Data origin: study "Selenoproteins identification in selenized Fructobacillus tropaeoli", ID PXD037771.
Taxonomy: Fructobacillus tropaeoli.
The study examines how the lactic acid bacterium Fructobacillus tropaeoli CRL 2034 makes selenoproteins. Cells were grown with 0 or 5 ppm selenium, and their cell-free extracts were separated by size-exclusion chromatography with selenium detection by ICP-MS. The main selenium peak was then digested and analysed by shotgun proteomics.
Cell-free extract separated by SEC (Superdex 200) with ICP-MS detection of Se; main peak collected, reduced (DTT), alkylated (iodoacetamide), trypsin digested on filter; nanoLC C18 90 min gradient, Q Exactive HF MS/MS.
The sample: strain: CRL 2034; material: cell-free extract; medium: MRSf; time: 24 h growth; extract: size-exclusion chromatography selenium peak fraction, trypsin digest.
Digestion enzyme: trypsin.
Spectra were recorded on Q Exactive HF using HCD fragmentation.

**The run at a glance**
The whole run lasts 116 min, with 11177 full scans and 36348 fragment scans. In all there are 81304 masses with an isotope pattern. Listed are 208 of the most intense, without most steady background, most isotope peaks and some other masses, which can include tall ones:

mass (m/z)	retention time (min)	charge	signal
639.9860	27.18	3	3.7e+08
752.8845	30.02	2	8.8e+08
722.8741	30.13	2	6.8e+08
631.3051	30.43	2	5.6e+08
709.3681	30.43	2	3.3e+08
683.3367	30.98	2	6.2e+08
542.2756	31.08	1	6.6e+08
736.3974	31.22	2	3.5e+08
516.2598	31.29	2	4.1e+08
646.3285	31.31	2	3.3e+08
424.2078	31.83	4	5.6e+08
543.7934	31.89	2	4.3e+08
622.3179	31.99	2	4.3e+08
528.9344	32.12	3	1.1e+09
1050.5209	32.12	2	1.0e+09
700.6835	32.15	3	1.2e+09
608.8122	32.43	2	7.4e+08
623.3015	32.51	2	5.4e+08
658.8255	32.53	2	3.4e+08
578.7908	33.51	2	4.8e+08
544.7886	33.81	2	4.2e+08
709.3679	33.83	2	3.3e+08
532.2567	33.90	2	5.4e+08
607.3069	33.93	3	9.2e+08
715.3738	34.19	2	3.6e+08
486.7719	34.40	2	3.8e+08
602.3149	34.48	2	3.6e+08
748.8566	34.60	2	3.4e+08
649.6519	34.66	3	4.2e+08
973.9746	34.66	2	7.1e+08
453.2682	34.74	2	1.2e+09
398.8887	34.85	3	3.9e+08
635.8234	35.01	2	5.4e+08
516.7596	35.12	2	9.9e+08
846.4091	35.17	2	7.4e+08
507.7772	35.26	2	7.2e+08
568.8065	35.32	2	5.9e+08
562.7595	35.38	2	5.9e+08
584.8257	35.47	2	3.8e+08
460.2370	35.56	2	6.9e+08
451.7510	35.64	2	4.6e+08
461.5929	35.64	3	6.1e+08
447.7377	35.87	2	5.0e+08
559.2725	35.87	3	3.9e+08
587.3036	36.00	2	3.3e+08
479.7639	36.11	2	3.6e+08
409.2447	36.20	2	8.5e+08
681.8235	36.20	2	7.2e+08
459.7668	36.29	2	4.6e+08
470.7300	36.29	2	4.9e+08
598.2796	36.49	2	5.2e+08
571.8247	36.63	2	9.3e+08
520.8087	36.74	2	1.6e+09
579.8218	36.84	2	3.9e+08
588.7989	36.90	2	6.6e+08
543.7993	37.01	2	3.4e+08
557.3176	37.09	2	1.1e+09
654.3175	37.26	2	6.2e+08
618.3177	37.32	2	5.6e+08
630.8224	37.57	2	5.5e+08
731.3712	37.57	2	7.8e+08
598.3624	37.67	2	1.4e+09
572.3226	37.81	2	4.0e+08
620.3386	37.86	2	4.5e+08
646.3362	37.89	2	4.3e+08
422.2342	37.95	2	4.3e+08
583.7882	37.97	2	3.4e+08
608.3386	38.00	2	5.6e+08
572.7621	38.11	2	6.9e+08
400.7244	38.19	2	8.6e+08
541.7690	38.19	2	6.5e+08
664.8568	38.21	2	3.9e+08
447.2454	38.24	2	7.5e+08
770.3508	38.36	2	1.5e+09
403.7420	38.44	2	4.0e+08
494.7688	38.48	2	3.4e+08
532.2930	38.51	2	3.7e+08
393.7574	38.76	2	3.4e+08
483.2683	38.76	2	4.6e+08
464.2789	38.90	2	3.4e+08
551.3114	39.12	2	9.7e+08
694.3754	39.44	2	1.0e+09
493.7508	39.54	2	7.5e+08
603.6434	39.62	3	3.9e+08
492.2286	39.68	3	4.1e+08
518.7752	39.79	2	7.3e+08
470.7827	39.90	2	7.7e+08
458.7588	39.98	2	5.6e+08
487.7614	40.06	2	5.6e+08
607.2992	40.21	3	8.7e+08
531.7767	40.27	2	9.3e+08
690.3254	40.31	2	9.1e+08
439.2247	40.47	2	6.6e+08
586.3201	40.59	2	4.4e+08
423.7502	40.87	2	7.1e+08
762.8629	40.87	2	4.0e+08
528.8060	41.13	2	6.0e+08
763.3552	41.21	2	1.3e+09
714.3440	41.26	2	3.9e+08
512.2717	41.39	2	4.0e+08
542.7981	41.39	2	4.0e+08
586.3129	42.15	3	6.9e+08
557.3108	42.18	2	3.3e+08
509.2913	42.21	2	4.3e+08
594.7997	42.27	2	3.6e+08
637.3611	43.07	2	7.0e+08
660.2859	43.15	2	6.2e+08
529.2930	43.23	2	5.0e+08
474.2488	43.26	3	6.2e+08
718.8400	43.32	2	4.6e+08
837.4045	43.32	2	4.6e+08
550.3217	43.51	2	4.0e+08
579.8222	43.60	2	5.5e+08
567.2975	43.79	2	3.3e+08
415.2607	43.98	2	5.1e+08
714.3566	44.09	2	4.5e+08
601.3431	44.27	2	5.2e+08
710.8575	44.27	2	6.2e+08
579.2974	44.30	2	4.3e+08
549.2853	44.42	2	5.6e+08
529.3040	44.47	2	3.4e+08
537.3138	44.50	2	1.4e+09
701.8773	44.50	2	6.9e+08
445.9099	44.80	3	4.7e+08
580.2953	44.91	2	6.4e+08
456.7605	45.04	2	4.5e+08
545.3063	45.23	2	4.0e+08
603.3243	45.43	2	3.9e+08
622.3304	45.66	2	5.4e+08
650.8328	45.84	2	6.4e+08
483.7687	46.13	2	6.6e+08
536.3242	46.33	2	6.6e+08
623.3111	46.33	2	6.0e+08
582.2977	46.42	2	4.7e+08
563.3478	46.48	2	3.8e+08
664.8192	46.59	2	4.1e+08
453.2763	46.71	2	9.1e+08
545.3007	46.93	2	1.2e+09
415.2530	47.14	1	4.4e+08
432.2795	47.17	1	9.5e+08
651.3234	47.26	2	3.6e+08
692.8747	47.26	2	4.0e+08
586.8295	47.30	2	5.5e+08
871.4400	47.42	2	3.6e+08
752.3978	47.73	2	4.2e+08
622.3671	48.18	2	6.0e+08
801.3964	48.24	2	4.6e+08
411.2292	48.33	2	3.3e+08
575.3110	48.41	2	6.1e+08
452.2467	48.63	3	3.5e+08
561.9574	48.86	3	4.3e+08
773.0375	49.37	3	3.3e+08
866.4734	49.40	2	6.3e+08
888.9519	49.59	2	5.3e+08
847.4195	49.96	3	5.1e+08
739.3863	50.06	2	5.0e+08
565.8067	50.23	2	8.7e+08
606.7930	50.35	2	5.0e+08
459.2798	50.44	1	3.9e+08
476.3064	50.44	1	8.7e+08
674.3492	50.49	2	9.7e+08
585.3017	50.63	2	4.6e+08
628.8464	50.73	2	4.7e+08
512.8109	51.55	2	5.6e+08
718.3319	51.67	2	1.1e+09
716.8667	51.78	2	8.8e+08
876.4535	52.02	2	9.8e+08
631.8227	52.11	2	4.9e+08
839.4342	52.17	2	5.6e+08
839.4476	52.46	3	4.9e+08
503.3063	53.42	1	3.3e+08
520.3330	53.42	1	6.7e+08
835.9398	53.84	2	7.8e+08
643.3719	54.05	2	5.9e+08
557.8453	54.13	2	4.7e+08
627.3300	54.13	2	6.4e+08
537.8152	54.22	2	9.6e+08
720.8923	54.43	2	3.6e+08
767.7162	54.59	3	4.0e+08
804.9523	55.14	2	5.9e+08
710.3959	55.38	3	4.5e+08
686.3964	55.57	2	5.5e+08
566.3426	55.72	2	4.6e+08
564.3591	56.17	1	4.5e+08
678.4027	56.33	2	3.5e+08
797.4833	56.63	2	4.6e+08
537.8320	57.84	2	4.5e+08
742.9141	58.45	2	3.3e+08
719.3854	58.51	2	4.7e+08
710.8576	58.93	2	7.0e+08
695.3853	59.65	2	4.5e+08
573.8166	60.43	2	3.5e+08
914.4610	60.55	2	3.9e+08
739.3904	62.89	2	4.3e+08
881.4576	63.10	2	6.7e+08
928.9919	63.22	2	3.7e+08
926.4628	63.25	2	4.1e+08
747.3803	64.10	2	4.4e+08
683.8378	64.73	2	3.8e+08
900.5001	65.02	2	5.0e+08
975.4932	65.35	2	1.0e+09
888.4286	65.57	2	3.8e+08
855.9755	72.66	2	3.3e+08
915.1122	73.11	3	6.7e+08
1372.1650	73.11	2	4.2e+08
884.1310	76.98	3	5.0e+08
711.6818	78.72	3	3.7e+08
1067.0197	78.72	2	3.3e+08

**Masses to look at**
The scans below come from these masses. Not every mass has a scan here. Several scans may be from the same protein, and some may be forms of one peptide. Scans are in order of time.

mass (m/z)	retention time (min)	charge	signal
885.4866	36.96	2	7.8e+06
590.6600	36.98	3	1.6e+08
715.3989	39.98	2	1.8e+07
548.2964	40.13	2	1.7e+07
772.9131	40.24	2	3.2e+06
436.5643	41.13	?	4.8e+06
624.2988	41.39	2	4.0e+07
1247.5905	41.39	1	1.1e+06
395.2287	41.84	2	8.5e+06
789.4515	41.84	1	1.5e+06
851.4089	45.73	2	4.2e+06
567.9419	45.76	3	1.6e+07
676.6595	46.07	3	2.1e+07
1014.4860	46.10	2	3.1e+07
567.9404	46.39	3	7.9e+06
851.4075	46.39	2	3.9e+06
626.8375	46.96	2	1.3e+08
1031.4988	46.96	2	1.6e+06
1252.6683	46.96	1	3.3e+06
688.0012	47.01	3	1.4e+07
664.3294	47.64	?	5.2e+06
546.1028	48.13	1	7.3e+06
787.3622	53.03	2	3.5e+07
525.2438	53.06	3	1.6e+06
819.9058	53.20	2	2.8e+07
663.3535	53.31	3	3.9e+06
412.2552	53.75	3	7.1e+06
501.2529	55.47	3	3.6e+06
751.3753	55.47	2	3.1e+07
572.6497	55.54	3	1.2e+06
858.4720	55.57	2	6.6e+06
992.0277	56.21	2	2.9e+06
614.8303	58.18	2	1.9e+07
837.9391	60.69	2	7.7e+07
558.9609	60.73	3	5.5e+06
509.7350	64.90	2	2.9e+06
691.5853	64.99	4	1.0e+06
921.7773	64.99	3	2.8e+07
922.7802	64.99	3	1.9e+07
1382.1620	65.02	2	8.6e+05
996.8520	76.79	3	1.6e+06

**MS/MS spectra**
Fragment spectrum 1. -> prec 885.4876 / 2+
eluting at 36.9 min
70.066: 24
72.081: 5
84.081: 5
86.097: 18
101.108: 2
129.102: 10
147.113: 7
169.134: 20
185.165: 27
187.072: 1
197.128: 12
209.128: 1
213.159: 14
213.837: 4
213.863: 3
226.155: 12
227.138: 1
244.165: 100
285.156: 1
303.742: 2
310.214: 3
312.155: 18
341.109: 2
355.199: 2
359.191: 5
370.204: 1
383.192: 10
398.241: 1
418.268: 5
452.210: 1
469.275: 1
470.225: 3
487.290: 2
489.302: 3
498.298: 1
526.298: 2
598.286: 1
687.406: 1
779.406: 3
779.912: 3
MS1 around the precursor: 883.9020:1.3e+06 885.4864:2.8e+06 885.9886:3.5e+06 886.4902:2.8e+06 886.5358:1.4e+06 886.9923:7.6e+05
Fragment matches:
147.113: y1
244.165: y2
359.191: y3
487.290: y4
687.406: y6
779.406: y15(2+)
213.159: b2
310.214: b3
129.102: y1-H2O
226.155: y2-H2O
227.138: y2-NH3
469.275: y4-H2O
185.165: a2
169.134: internal VP-CO
187.072: internal DA
197.128: internal VP
312.155: internal PVD
383.192: internal PVDA
470.225: internal PVDAS
598.286: internal PVDASQ
70.066: P immonium
72.081: V immonium
84.081: K-NH3 immonium
86.097: L/I immonium
101.108: K immonium
779.912: y15(2+) M+1
Top candidate: IVPVDASQTATSLKDPK (90%)

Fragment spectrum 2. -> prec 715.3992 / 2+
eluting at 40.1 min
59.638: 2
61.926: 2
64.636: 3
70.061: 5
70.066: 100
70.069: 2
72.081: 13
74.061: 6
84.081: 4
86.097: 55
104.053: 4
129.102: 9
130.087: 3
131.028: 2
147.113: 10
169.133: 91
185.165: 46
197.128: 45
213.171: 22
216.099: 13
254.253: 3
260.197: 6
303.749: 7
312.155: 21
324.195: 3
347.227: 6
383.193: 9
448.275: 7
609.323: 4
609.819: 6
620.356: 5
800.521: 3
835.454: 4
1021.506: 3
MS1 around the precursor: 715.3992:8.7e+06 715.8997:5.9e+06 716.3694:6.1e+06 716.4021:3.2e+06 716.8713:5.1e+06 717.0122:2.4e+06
Compared with scan 1, the neutral mass is about 340.18 Da lighter. Recurring here: scan 1's y1. Shifted by that mass, divided by the ion's charge: scan 1's y6 to 347.227 (y3 here), y15(2+) to 609.323 (y12(2+) here).
Fragment matches:
147.113: y1
260.197: y2
347.227: y3
448.275: y4
620.356: y6
835.454: y8
1021.506: y10
609.323: y12(2+)
129.102: y1-H2O
130.087: y1-NH3
185.165: a2
169.133: internal VP-CO
197.128: internal VP
216.099: internal SQ
312.155: internal PVD
383.193: internal PVDA
70.066: P immonium
72.081: V immonium
74.061: T immonium
84.081: K-NH3 immonium
86.097: L/I immonium
609.819: y12(2+) M+1
Top candidate: IVPVDASQTATSLK (99%)

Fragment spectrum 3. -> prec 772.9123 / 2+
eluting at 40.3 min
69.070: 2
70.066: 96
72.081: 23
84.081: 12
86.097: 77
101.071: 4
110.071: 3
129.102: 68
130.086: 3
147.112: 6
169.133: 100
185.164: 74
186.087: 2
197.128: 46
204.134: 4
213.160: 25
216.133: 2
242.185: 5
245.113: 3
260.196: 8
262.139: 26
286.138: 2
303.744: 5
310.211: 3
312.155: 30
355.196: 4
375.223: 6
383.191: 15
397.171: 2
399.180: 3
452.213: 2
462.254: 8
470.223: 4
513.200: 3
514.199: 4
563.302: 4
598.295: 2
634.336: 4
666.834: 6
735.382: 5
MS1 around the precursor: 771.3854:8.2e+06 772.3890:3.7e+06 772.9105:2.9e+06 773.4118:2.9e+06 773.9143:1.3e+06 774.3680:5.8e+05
Relative to scan 2, the neutral mass is about 115.03 Da heavier. Moved by the same mass: scan 2's y1 to 262.139 (y2 here), y2 to 375.223 (y3 here), y3 to 462.254 (y4 here), y4 to 563.302 (y5 here), y6 to 735.382 (y7 here).
Fragment matches:
262.139: y2
375.223: y3
462.254: y4
563.302: y5
634.336: y6
735.382: y7
666.834: y13(2+)
213.160: b2
310.211: b3
245.113: y2-NH3
185.164: a2
169.133: internal VP-CO
197.128: internal VP
242.185: internal LK
286.138: internal VDA
312.155: internal PVD
383.191: internal PVDA
470.223: internal PVDAS
70.066: P immonium
72.081: V immonium
84.081: K-NH3 immonium
86.097: L/I immonium
101.071: Q immonium
Top candidate: IVPVDASQTATSLKD (99%)

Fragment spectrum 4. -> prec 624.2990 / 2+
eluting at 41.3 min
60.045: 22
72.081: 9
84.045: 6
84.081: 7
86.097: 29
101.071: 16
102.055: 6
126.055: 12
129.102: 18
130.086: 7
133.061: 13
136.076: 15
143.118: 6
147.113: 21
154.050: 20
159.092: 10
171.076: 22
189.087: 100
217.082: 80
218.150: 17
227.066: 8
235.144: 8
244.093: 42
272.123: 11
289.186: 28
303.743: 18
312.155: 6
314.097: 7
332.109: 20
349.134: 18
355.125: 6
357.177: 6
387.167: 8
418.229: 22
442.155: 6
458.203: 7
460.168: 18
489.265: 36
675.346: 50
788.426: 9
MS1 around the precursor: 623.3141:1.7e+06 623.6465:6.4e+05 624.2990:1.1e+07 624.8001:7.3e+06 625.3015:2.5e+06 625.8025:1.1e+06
Fragment matches:
147.113: y1
218.150: y2
289.186: y3
418.229: y4
489.265: y5
675.346: y6
788.426: y7
217.082: b2
332.109: b3
460.168: b4
129.102: y1-H2O
130.086: y1-NH3
314.097: b3-H2O
442.155: b4-H2O
60.045: a1
189.087: a2
244.093: internal DQ
272.123: internal AEA
357.177: internal DQI
387.167: internal WAE
458.203: internal WAEA
84.045: E-H2O immonium
84.081: K-NH3 immonium
86.097: L/I immonium
101.071: Q immonium
102.055: E immonium
159.092: W immonium
Top candidate: SEDQIWAEAAK (99%)

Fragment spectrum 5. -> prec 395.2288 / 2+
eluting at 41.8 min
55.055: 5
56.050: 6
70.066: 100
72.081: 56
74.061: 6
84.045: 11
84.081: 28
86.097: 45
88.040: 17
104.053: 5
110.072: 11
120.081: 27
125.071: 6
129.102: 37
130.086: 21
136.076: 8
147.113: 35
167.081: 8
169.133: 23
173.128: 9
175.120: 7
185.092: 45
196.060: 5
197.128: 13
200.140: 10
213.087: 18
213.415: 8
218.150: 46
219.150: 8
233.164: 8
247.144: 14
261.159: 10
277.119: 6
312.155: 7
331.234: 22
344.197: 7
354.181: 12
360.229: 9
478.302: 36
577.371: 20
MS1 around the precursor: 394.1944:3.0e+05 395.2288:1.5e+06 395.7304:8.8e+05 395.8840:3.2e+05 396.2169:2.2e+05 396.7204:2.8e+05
Fragment matches:
147.113: y1
218.150: y2
331.234: y3
478.302: y4
577.371: y5
213.087: b2
312.155: b3
129.102: y1-H2O
130.086: y1-NH3
200.140: y2-H2O
88.040: a1
185.092: a2
169.133: internal PV-CO
197.128: internal PV
219.150: internal VF-CO
233.164: internal FL-CO
247.144: internal VF
261.159: internal FL
344.197: internal PVF
360.229: internal VFL
70.066: P immonium
72.081: V immonium
84.081: K-NH3 immonium
86.097: L/I immonium
120.081: F immonium
Top candidate: DPVFLAK (99%)

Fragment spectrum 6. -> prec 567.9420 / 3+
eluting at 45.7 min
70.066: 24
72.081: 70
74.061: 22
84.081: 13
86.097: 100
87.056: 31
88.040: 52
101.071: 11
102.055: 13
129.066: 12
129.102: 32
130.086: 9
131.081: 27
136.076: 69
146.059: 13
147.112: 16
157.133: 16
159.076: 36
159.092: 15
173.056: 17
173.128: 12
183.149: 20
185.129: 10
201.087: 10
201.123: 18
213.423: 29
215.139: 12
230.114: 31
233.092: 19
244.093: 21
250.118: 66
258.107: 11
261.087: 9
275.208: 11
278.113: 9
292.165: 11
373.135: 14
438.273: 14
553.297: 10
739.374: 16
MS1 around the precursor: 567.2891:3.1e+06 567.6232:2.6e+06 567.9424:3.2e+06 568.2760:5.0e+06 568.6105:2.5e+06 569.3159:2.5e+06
Fragment matches:
147.112: y1
74.061: y1(2+)
275.208: y2
438.273: y3
553.297: y4
739.374: y5
278.113: b2
129.102: y1-H2O
130.086: y1-NH3
261.087: b2-NH3
87.056: a1
250.118: a2
101.071: internal GA-CO
129.066: internal GA
173.056: internal DG
173.128: internal TV-CO
201.087: internal AE
201.123: internal TV
215.139: internal IT
244.093: internal DGA
258.107: internal GAE
292.165: internal YK
373.135: internal DGAE
72.081: V immonium
84.081: K-NH3 immonium
86.097: L/I immonium
88.040: D immonium
102.055: E immonium
136.076: Y immonium
159.092: W immonium
Top candidate: NYDGAEITVWDYKK (90%)

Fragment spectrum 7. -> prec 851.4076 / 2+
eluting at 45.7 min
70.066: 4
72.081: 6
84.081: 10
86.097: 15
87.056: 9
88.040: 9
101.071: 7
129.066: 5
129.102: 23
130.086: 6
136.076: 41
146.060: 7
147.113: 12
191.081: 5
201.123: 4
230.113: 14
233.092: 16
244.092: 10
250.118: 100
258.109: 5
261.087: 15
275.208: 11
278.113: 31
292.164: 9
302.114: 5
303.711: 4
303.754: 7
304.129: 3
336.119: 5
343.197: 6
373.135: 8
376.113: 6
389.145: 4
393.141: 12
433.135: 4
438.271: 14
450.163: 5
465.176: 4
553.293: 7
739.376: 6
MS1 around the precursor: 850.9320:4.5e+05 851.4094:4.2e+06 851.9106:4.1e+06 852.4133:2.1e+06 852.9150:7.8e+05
Same neutral mass as scan 6, at another charge and at about the same time. The peaks in common include scan 6's b2, y1, y2, y3, y4 and y5.
Fragment matches:
147.113: y1
275.208: y2
438.271: y3
553.293: y4
739.376: y5
278.113: b2
393.141: b3
450.163: b4
129.102: y1-H2O
130.086: y1-NH3
261.087: b2-NH3
376.113: b3-NH3
433.135: b4-NH3
87.056: a1
250.118: a2
101.071: internal GA-CO
129.066: internal GA
201.123: internal TV
244.092: internal DGA
258.109: internal GAE
292.164: internal YK
302.114: internal WD
336.119: internal YDG
373.135: internal DGAE
465.176: internal WDY
72.081: V immonium
84.081: K-NH3 immonium
86.097: L/I immonium
88.040: D immonium
136.076: Y immonium
Top candidate: NYDGAEITVWDYKK (99%)

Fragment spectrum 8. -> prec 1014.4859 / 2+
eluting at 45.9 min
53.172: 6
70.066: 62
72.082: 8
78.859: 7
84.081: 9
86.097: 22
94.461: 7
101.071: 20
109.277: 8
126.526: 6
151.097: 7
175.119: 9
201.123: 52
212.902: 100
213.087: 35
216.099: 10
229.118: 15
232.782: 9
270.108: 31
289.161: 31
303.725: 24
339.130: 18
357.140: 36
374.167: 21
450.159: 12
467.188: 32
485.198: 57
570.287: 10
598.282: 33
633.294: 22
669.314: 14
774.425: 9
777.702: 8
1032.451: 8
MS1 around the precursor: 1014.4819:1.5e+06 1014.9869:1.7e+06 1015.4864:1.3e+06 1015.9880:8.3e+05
Fragment matches:
175.119: y1
289.161: y2
633.294: y5
229.118: b2
201.123: a2
270.108: internal PDG
357.140: internal PDGS
485.198: internal PDGSQ
598.282: internal PDGSQI
70.066: P immonium
72.082: V immonium
86.097: L/I immonium
101.071: Q immonium
Top candidate: DIPDGSQIAVANDVTNENR (90%)

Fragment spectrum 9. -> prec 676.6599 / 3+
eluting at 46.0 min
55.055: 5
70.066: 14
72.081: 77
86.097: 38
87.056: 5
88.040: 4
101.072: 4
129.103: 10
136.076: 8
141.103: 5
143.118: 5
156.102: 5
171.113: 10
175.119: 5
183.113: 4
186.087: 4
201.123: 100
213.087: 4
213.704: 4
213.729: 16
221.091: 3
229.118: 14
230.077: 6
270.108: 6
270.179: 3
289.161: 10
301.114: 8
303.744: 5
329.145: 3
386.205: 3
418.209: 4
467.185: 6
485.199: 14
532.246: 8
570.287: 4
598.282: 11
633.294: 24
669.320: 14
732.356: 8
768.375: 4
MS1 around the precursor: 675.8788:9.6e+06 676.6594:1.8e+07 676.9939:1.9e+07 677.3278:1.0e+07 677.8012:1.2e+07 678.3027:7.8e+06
The same neutral mass as scan 8, at another charge and at about the same time. Shared peaks include that scan's b2, y1, y2 and y5.
Fragment matches:
175.119: y1
289.161: y2
532.246: y4
633.294: y5
732.356: y6
229.118: b2
88.040: a1
201.123: a2
143.118: internal AV-CO
171.113: internal AV
186.087: internal AN
213.087: internal PD
230.077: internal ND
270.108: internal PDG
301.114: internal AND
329.145: internal NDV
386.205: internal GSQI
485.199: internal PDGSQ
598.282: internal PDGSQI
70.066: P immonium
72.081: V immonium
86.097: L/I immonium
87.056: N immonium
101.072: Q immonium
Top candidate: DIPDGSQIAVANDVTNENR (90%)

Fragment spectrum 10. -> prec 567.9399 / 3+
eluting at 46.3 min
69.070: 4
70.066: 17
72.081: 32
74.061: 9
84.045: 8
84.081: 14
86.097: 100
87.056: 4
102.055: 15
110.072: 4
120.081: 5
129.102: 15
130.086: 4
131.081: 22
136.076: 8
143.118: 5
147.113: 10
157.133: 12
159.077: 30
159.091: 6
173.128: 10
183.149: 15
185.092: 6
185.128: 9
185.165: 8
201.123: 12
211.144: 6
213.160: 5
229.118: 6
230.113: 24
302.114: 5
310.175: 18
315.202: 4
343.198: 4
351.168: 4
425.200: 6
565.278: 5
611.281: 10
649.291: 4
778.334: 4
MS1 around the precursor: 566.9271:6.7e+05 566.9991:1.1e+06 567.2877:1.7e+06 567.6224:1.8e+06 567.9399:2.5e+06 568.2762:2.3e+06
Fragment matches:
147.113: y1
74.061: y1(2+)
310.175: y2
425.200: y3
611.281: y4
649.291: b6
778.334: b7
129.102: y1-H2O
130.086: y1-NH3
173.128: internal TV-CO
201.123: internal TV
302.114: internal WD
72.081: V immonium
84.045: E-H2O immonium
84.081: K-NH3 immonium
86.097: L/I immonium
87.056: N immonium
102.055: E immonium
136.076: Y immonium
159.091: W immonium
Top candidate: KNYDGAEITVWDYK (90%)

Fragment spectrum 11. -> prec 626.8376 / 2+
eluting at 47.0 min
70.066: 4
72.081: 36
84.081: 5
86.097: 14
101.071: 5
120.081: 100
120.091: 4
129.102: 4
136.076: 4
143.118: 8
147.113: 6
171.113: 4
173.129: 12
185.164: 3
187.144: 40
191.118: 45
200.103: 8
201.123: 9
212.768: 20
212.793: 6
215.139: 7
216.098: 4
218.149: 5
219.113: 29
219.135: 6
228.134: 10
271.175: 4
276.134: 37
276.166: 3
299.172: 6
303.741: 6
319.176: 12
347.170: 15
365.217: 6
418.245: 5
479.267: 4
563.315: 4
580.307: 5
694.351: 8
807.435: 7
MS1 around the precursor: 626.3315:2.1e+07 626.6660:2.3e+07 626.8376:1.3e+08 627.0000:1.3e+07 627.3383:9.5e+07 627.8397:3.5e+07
Fragment matches:
147.113: y1
218.149: y2
365.217: y3
580.307: y5
694.351: y6
807.435: y7
219.113: b2
276.134: b3
347.170: b4
129.102: y1-H2O
201.123: y2-NH3
191.118: a2
319.176: a4
143.118: internal AV-CO
171.113: internal AV
200.103: internal AGA
216.098: internal NT
228.134: internal IN
299.172: internal AGAV
72.081: V immonium
84.081: K-NH3 immonium
86.097: L/I immonium
120.081: F immonium
Top candidate: FAGAVINTNFAK (99%)

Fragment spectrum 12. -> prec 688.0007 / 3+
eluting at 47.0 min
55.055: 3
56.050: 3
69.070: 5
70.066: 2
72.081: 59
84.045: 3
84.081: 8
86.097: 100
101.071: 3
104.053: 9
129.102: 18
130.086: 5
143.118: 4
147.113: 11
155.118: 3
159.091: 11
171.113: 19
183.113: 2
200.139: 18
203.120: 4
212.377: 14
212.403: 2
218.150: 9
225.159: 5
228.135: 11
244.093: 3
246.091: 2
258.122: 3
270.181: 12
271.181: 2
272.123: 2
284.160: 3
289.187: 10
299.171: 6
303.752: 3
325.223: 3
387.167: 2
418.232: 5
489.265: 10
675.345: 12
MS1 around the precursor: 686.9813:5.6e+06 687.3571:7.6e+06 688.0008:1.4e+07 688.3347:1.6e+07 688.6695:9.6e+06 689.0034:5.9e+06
Relative to scan 4, this peptide measures about 814.40 Da heavier. Shared peaks include scan 4's y1, y2, y3, y4, y5 and y6.
Fragment matches:
147.113: y1
218.150: y2
289.187: y3
418.232: y4
489.265: y5
675.345: y6
171.113: b2
270.181: b3
129.102: y1-H2O
130.086: y1-NH3
200.139: y2-H2O
143.118: a2
244.093: internal DQ
246.091: internal MN
258.122: internal WA
272.123: internal AEA
387.167: internal WAE
72.081: V immonium
84.045: E-H2O immonium
84.081: K-NH3 immonium
86.097: L/I immonium
101.071: Q immonium
104.053: M immonium
159.091: W immonium
Top candidate: IGVMNGDKSEDQIWAEAAK (90%)

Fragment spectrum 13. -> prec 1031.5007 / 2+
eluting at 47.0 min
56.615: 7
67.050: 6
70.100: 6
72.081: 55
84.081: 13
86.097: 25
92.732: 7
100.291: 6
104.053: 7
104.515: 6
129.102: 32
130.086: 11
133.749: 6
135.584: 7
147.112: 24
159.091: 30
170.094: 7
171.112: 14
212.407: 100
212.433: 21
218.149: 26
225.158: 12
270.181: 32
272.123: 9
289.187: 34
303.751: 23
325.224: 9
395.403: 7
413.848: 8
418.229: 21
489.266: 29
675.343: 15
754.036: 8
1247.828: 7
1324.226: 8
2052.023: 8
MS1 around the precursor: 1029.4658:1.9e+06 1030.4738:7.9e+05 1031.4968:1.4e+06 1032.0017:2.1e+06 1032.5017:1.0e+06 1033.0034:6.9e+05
Same neutral mass as scan 12, in a different charge state and at about the same time. Recurring here: scan 12's b2, b3, y1, y2, y3, y4, y5 and y6.
Fragment matches:
147.112: y1
218.149: y2
289.187: y3
418.229: y4
489.266: y5
675.343: y6
171.112: b2
270.181: b3
129.102: y1-H2O
130.086: y1-NH3
272.123: internal AEA
72.081: V immonium
84.081: K-NH3 immonium
86.097: L/I immonium
104.053: M immonium
159.091: W immonium
Top candidate: IGVMNGDKSEDQIWAEAAK (90%)

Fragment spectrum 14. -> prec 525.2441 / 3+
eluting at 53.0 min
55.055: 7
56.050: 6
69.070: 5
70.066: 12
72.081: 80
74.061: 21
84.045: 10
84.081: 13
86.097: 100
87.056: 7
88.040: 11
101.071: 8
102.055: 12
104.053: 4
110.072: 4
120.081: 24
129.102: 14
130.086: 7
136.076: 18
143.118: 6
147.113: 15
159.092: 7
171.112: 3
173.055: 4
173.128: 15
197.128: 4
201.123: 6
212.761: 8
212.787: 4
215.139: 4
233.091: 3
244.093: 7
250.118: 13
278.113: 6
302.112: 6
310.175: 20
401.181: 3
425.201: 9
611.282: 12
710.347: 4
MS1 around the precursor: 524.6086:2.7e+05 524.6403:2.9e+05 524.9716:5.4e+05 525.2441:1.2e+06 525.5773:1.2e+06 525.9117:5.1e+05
Against scan 10, the neutral mass is about 128.09 Da lighter. Recurring here: that scan's y1, y1(2+), y2, y3 and y4.
Fragment matches:
147.113: y1
74.061: y1(2+)
310.175: y2
425.201: y3
611.282: y4
710.347: y5
278.113: b2
129.102: y1-H2O
130.086: y1-NH3
87.056: a1
250.118: a2
173.055: internal DG
173.128: internal TV-CO
197.128: internal IT-H2O
201.123: internal TV
215.139: internal IT
244.093: internal DGA
302.112: internal WD
401.181: internal VWD
72.081: V immonium
84.045: E-H2O immonium
84.081: K-NH3 immonium
86.097: L/I immonium
88.040: D immonium
102.055: E immonium
136.076: Y immonium
159.092: W immonium
Top candidate: NYDGAEITVWDYK (99%)

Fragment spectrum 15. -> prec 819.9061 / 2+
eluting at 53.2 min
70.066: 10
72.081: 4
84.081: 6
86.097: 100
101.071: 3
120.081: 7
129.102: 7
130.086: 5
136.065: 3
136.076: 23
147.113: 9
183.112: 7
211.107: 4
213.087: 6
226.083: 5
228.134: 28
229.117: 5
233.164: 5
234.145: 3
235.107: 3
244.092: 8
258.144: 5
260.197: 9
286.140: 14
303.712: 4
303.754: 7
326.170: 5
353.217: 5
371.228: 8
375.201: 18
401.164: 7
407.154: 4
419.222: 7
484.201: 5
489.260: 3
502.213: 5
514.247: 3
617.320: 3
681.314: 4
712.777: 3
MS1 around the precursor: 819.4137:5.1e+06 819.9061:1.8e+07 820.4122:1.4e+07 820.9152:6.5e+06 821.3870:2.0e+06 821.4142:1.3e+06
Fragment matches:
147.113: y1
234.145: y2
419.222: y4
681.314: y6
228.134: b2
375.201: b3
129.102: y1-H2O
130.086: y1-NH3
211.107: b2-NH3
229.117: internal EV
72.081: V immonium
84.081: K-NH3 immonium
86.097: L/I immonium
101.071: Q immonium
120.081: F immonium
Top candidate: LNFINQEVFDGQSK (90%)

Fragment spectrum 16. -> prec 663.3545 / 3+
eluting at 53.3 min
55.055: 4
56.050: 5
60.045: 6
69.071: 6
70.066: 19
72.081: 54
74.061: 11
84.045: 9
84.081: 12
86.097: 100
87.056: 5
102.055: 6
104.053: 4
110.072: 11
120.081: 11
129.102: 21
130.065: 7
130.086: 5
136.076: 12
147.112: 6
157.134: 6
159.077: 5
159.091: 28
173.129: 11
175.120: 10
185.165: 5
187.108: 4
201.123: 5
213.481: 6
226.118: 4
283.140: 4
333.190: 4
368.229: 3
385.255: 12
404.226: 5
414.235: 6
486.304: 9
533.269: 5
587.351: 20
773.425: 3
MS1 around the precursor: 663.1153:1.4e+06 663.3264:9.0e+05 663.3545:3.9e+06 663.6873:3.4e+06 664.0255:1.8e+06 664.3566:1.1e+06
Fragment matches:
175.120: y1
385.255: y3
486.304: y4
587.351: y5
773.425: y6
368.229: y3-NH3
173.129: internal SI-CO
187.108: internal VS
201.123: internal SI
60.045: S immonium
70.066: P immonium
72.081: V immonium
74.061: T immonium
84.081: K-NH3 immonium
86.097: L/I immonium
87.056: N immonium
159.091: W immonium
Top candidate: ANKTDIVSIGDTWTTPLR (90%)

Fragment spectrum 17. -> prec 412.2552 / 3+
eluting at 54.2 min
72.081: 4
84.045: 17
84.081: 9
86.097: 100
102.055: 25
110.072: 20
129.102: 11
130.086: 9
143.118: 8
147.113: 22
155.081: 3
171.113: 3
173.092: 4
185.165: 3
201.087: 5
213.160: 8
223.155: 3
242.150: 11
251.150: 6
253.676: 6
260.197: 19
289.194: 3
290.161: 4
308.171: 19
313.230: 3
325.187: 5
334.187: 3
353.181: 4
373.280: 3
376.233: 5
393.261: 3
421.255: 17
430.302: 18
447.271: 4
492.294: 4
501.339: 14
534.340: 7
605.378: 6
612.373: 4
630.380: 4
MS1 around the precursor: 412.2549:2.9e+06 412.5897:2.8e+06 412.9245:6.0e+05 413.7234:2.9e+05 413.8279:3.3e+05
Fragment matches:
147.113: y1
260.197: y2
373.280: y3
430.302: y4
501.339: y5
630.380: y6
171.113: b2
308.171: b3
421.255: b4
534.340: b5
605.378: b6
129.102: y1-H2O
130.086: y1-NH3
612.373: y6-H2O
290.161: b3-H2O
143.118: a2
393.261: a4
173.092: internal AE-CO
201.087: internal AE
223.155: internal IH-CO
242.150: internal AGL
251.150: internal IH
84.045: E-H2O immonium
84.081: K-NH3 immonium
86.097: L/I immonium
102.055: E immonium
110.072: H immonium
Top candidate: GIHLLAEAGLIK (99%)

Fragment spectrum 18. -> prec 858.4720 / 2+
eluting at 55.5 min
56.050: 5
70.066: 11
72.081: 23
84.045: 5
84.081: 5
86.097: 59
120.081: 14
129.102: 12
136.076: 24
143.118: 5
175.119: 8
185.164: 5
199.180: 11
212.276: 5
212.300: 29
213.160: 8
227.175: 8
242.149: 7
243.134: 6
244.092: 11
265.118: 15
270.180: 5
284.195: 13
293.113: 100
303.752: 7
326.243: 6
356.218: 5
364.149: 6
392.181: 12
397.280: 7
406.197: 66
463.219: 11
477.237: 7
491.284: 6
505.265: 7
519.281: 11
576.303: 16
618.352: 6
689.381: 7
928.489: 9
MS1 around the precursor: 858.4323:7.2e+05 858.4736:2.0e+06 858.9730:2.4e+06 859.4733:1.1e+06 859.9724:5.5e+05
Fragment matches:
175.119: y1
928.489: y8
293.113: b2
406.197: b3
519.281: b4
618.352: b5
689.381: b6
265.118: a2
491.284: a4
185.164: internal IV-CO
199.180: internal II-CO
213.160: internal IV
227.175: internal II
243.134: internal EI
270.180: internal VAV
284.195: internal IVA
326.243: internal IIV
356.218: internal EII
397.280: internal IIVA
70.066: P immonium
72.081: V immonium
84.045: E-H2O immonium
86.097: L/I immonium
136.076: Y immonium
Top candidate: YEIIVAVPGQQELTR (99%)

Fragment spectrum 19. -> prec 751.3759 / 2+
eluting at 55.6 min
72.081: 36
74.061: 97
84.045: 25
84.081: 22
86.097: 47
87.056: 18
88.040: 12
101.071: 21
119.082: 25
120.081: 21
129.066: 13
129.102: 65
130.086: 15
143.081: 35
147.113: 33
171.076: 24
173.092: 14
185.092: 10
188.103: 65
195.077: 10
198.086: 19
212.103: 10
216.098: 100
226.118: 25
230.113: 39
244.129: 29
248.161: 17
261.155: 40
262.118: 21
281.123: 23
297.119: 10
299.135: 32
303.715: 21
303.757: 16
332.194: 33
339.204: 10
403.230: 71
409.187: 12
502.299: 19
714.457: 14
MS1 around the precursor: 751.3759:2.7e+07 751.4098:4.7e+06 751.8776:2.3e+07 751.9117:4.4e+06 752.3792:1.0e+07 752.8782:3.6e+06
Fragment matches:
147.113: y1
261.155: y2
332.194: y3
403.230: y4
502.299: y5
216.098: b2
129.102: y1-H2O
130.086: y1-NH3
244.129: y2-NH3
198.086: b2-H2O
299.135: b3-H2O
87.056: a1
188.103: a2
143.081: internal AA
212.103: internal TQ-H2O
230.113: internal TQ
262.118: internal FN
409.187: internal FFN
72.081: V immonium
74.061: T immonium
84.045: Q-NH3 immonium
84.081: K-NH3 immonium
101.071: Q immonium
120.081: F immonium
Top candidate: NTTQFFNFVAANK (99%)

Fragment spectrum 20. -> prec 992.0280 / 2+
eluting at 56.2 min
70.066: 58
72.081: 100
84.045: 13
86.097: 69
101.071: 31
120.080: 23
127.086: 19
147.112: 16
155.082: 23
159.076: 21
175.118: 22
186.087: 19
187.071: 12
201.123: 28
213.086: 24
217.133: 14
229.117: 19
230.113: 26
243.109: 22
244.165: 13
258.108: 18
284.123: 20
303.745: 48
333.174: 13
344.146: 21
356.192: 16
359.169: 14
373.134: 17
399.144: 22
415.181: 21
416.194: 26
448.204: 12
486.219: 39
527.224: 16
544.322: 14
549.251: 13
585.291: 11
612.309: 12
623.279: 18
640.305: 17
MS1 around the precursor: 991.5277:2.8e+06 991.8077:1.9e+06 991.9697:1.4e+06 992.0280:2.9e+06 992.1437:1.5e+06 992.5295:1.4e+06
Fragment matches: none made
Top candidate: unidentified

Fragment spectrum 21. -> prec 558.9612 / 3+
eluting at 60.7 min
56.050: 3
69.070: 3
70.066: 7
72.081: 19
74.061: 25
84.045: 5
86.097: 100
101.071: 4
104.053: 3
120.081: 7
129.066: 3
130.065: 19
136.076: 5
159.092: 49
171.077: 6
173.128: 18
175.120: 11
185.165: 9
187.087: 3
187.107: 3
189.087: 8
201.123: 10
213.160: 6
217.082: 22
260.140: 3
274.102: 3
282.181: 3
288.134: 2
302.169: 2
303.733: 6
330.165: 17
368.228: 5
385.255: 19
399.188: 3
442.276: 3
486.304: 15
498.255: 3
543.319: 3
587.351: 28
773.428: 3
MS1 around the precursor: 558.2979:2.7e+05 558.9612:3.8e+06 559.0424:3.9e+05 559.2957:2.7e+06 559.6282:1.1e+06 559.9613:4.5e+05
Relative to scan 16, the neutral mass is about 313.18 Da lighter. The peaks in common include that scan's y1, y3, y4, y5 and y6.
Fragment matches:
175.120: y1
385.255: y3
486.304: y4
587.351: y5
773.428: y6
217.082: b2
330.165: b3
368.228: y3-NH3
498.255: b5-H2O
74.061: a1
189.087: a2
302.169: a3
173.128: internal SI-CO
185.165: internal IV-CO
187.107: internal VS
201.123: internal SI
213.160: internal IV
260.140: internal TW-CO
274.102: internal GDT
288.134: internal TW
70.066: P immonium
72.081: V immonium
86.097: L/I immonium
159.092: W immonium
Top candidate: TDIVSIGDTWTTPLR (99%)

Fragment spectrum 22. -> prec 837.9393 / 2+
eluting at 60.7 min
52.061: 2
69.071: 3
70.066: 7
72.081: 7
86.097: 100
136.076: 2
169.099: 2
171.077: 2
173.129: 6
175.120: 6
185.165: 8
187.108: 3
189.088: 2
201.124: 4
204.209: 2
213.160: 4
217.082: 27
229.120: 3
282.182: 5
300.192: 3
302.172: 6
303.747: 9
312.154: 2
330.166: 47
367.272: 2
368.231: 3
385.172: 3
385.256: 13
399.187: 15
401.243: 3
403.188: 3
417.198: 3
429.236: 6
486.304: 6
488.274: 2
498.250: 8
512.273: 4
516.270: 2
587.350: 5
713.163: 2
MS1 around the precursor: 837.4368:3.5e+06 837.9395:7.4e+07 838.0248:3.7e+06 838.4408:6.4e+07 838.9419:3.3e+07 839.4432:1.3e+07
Same neutral mass as scan 21, in a different charge state and at about the same time. The peaks in common include that scan's b2, b3, y1, y3, y4 and y5.
Fragment matches:
175.120: y1
385.256: y3
486.304: y4
587.350: y5
217.082: b2
330.166: b3
429.236: b4
516.270: b5
368.231: y3-NH3
312.154: b3-H2O
498.250: b5-H2O
189.088: a2
302.172: a3
488.274: a5
169.099: internal VS-H2O
173.129: internal SI-CO
185.165: internal IV-CO
187.108: internal VS
201.124: internal SI
213.160: internal IV
229.120: internal DI
282.182: internal IVS-H2O
300.192: internal IVS
70.066: P immonium
72.081: V immonium
86.097: L/I immonium
Top candidate: TDIVSIGDTWTTPLR (99%)

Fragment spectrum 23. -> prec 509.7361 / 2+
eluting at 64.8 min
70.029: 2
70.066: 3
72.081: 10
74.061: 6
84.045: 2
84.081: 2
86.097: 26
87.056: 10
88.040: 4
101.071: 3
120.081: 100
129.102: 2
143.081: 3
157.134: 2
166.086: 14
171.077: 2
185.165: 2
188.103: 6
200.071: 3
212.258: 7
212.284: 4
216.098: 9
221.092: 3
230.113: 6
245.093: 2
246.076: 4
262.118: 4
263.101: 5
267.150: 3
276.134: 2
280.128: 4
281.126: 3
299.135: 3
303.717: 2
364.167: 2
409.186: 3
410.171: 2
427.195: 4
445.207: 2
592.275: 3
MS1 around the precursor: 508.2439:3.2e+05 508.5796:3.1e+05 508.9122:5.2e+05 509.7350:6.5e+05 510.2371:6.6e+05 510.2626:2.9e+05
Fragment matches:
166.086: y1
280.128: y2
427.195: y3
216.098: b2
445.207: b4
592.275: b5
262.118: y2-H2O
263.101: y2-NH3
409.186: y3-H2O
410.171: y3-NH3
299.135: b3-H2O
87.056: a1
188.103: a2
230.113: internal TQ
276.134: internal QF
74.061: T immonium
84.045: Q-NH3 immonium
101.071: Q immonium
120.081: F immonium
Top candidate: NTTQFFNF (99%)

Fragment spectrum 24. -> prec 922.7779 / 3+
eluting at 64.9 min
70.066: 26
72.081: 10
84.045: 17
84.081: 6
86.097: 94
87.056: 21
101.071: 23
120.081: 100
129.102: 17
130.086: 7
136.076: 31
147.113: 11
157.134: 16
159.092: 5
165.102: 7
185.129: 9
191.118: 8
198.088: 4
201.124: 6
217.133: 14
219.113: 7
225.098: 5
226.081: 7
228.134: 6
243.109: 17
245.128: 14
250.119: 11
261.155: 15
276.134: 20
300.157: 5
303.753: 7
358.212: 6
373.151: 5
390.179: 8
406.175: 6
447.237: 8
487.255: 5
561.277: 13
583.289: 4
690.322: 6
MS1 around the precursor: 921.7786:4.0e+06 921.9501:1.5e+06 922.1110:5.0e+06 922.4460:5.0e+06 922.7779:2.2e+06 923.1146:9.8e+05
Fragment matches:
147.113: y1
261.155: y2
447.237: y3
561.277: y4
690.322: y5
185.129: b2
129.102: y1-H2O
130.086: y1-NH3
157.134: a2
191.118: internal AF-CO
201.124: internal LS
217.133: internal PF-CO
219.113: internal AF
228.134: internal LN
243.109: internal QN
245.128: internal PF
276.134: internal FQ
358.212: internal PFL
390.179: internal FQN
406.175: internal QNY
487.255: internal PFLE
70.066: P immonium
84.045: E-H2O immonium
84.081: K-NH3 immonium
86.097: L/I immonium
87.056: N immonium
101.071: Q immonium
120.081: F immonium
136.076: Y immonium
159.092: W immonium
Top candidate: ALSNHDIDLNAFQNYPFLENWNK isolated at M+3 (40%); or ALSNHDIDLN[Deamidated]AFQNYPFLENWNK isolated at M+2 (15%); or ALSN[Deamidated]HDIDLNAFQNYPFLENWNK isolated at M+2 (10%); or ALSNHDIDLNAFQN[Deamidated]YPFLENWNK isolated at M+2 (10%); or something else (25%)
Either deamidation, or the instrument picked a heavier isotope.

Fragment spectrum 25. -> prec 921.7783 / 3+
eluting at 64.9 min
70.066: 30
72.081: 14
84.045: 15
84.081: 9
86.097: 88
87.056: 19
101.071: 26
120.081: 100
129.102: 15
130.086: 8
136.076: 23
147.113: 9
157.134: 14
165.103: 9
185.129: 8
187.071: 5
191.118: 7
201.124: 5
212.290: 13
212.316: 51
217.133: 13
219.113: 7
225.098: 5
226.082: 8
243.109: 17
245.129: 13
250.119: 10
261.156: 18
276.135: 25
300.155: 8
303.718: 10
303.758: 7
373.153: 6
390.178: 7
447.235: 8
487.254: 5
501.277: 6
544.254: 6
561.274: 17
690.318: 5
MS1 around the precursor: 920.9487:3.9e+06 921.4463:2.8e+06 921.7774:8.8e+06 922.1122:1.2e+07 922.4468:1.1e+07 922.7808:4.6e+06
Fragment matches:
147.113: y1
261.156: y2
447.235: y3
561.274: y4
690.318: y5
185.129: b2
129.102: y1-H2O
130.086: y1-NH3
544.254: y4-NH3
157.134: a2
191.118: internal AF-CO
201.124: internal LS
217.133: internal PF-CO
219.113: internal AF
243.109: internal QN
245.129: internal PF
276.135: internal FQ
390.178: internal FQN
487.254: internal PFLE
70.066: P immonium
84.045: E-H2O immonium
84.081: K-NH3 immonium
86.097: L/I immonium
87.056: N immonium
101.071: Q immonium
120.081: F immonium
136.076: Y immonium
Top candidate: ALSNHDIDLNAFQNYPFLENWNK (90%)

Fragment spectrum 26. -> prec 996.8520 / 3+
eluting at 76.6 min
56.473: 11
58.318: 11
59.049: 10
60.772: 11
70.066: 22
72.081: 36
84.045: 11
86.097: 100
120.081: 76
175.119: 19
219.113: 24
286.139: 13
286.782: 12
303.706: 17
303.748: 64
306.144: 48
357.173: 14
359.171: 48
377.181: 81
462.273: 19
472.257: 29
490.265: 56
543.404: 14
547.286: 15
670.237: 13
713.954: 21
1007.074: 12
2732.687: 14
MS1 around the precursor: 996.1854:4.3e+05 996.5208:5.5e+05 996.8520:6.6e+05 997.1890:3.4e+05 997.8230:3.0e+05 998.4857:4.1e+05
Fragment matches:
175.119: y1
547.286: y5
306.144: b3
377.181: b4
490.265: b5
359.171: b4-H2O
472.257: b5-H2O
462.273: a5
219.113: internal AF
286.139: internal VGE
357.173: internal LEN
70.066: P immonium
72.081: V immonium
84.045: E-H2O immonium
86.097: L/I immonium
120.081: F immonium
Top candidate: SAFALVGEVAQGPLENAIHTVATYGLSDR isolated at M+2 (40%); or something else (60%)

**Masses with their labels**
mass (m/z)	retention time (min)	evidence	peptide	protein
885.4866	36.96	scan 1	IVPVDASQTATSLKDPK	Lipoprotein (A0A3F3HAB5)
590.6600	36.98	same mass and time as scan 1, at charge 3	IVPVDASQTATSLKDPK	Lipoprotein (A0A3F3HAB5)
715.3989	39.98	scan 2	IVPVDASQTATSLK	Lipoprotein (A0A3F3HAB5)
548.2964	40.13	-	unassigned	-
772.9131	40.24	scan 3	IVPVDASQTATSLKD	Lipoprotein (A0A3F3HAB5)
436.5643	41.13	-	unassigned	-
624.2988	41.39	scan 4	SEDQIWAEAAK	Lipoprotein (A0A3F3HAB5)
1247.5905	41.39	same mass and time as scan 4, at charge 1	SEDQIWAEAAK	Lipoprotein (A0A3F3HAB5)
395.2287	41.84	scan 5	DPVFLAK	tRNA A22 N1-methylase (TrmK) (A0ABM9MSW4)
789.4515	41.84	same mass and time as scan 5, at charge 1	DPVFLAK	tRNA A22 N1-methylase (TrmK) (A0ABM9MSW4)
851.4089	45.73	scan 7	NYDGAEITVWDYKK	Lipoprotein (A0A3F3HAB5)
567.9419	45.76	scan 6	NYDGAEITVWDYKK	Lipoprotein (A0A3F3HAB5)
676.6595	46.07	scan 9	DIPDGSQIAVANDVTNENR	Lipoprotein (A0A3F3HAB5)
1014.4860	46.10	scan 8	DIPDGSQIAVANDVTNENR	Lipoprotein (A0A3F3HAB5)
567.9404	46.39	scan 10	KNYDGAEITVWDYK	Lipoprotein (A0A3F3HAB5)
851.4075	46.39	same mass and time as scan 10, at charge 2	KNYDGAEITVWDYK	Lipoprotein (A0A3F3HAB5)
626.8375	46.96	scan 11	FAGAVINTNFAK	Lipoprotein (A0A3F3HAB5)
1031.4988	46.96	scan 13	IGVMNGDKSEDQIWAEAAK	Lipoprotein (A0A3F3HAB5)
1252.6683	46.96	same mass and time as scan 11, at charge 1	FAGAVINTNFAK	Lipoprotein (A0A3F3HAB5)
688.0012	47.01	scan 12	IGVMNGDKSEDQIWAEAAK	Lipoprotein (A0A3F3HAB5)
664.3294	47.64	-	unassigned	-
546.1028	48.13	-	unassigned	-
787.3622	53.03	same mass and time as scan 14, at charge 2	NYDGAEITVWDYK	Lipoprotein (A0A3F3HAB5)
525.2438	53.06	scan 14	NYDGAEITVWDYK	Lipoprotein (A0A3F3HAB5)
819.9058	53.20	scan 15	LNFINQEVFDGQSK	tRNA A22 N1-methylase (TrmK) (A0ABM9MSW4)
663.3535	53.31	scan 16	ANKTDIVSIGDTWTTPLR	Lipoprotein (A0A3F3HAB5)
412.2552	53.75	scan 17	GIHLLAEAGLIK	Lipoprotein (A0A3F3HAB5)
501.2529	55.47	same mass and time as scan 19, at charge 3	NTTQFFNFVAANK	Lipoprotein (A0A3F3HAB5)
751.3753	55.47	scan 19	NTTQFFNFVAANK	Lipoprotein (A0A3F3HAB5)
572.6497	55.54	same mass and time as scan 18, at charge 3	YEIIVAVPGQQELTR	tRNA A22 N1-methylase (TrmK) (A0ABM9MSW4)
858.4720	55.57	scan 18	YEIIVAVPGQQELTR	tRNA A22 N1-methylase (TrmK) (A0ABM9MSW4)
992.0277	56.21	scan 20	unassigned	-
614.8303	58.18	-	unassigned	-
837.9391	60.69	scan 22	TDIVSIGDTWTTPLR	Lipoprotein (A0A3F3HAB5)
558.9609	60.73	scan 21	TDIVSIGDTWTTPLR	Lipoprotein (A0A3F3HAB5)
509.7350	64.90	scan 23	NTTQFFNF	Lipoprotein (A0A3F3HAB5)
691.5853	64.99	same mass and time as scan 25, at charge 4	ALSNHDIDLNAFQNYPFLENWNK	Lipoprotein (A0A3F3HAB5)
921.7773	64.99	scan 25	ALSNHDIDLNAFQNYPFLENWNK	Lipoprotein (A0A3F3HAB5)
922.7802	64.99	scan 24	ALSNHDIDLNAFQNYPFLENWNK isolated at M+3 (only a guess)	Lipoprotein (A0A3F3HAB5), if the peptide is right
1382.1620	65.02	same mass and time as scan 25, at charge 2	ALSNHDIDLNAFQNYPFLENWNK	Lipoprotein (A0A3F3HAB5)
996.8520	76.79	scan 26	SAFALVGEVAQGPLENAIHTVATYGLSDR isolated at M+2 (only a guess)	tRNA A22 N1-methylase (TrmK) (A0ABM9MSW4), if the peptide is right

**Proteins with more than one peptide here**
- Scans 1, 2, 3, 4, 6, 7, 8, 9, 10, 11, 12, 13, 14, 16, 17, 19, 21, 22, 23 and 25: 16 peptides of Lipoprotein (FTRO_0060640, A0A3F3HAB5). These scans cover residues 37-55, 79-119, 130-160, 181-209, 227-239 and 265-279 of its 279 residues. Scan 24 may belong here too.
- Scans 5, 15 and 18: 3 peptides of tRNA A22 N1-methylase (TrmK) (R53137_KAKDMLNK_00657, A0ABM9MSW4). These scans cover residues 153-167, 181-187 and 220-233 of its 233 residues. Scan 26 may belong here too.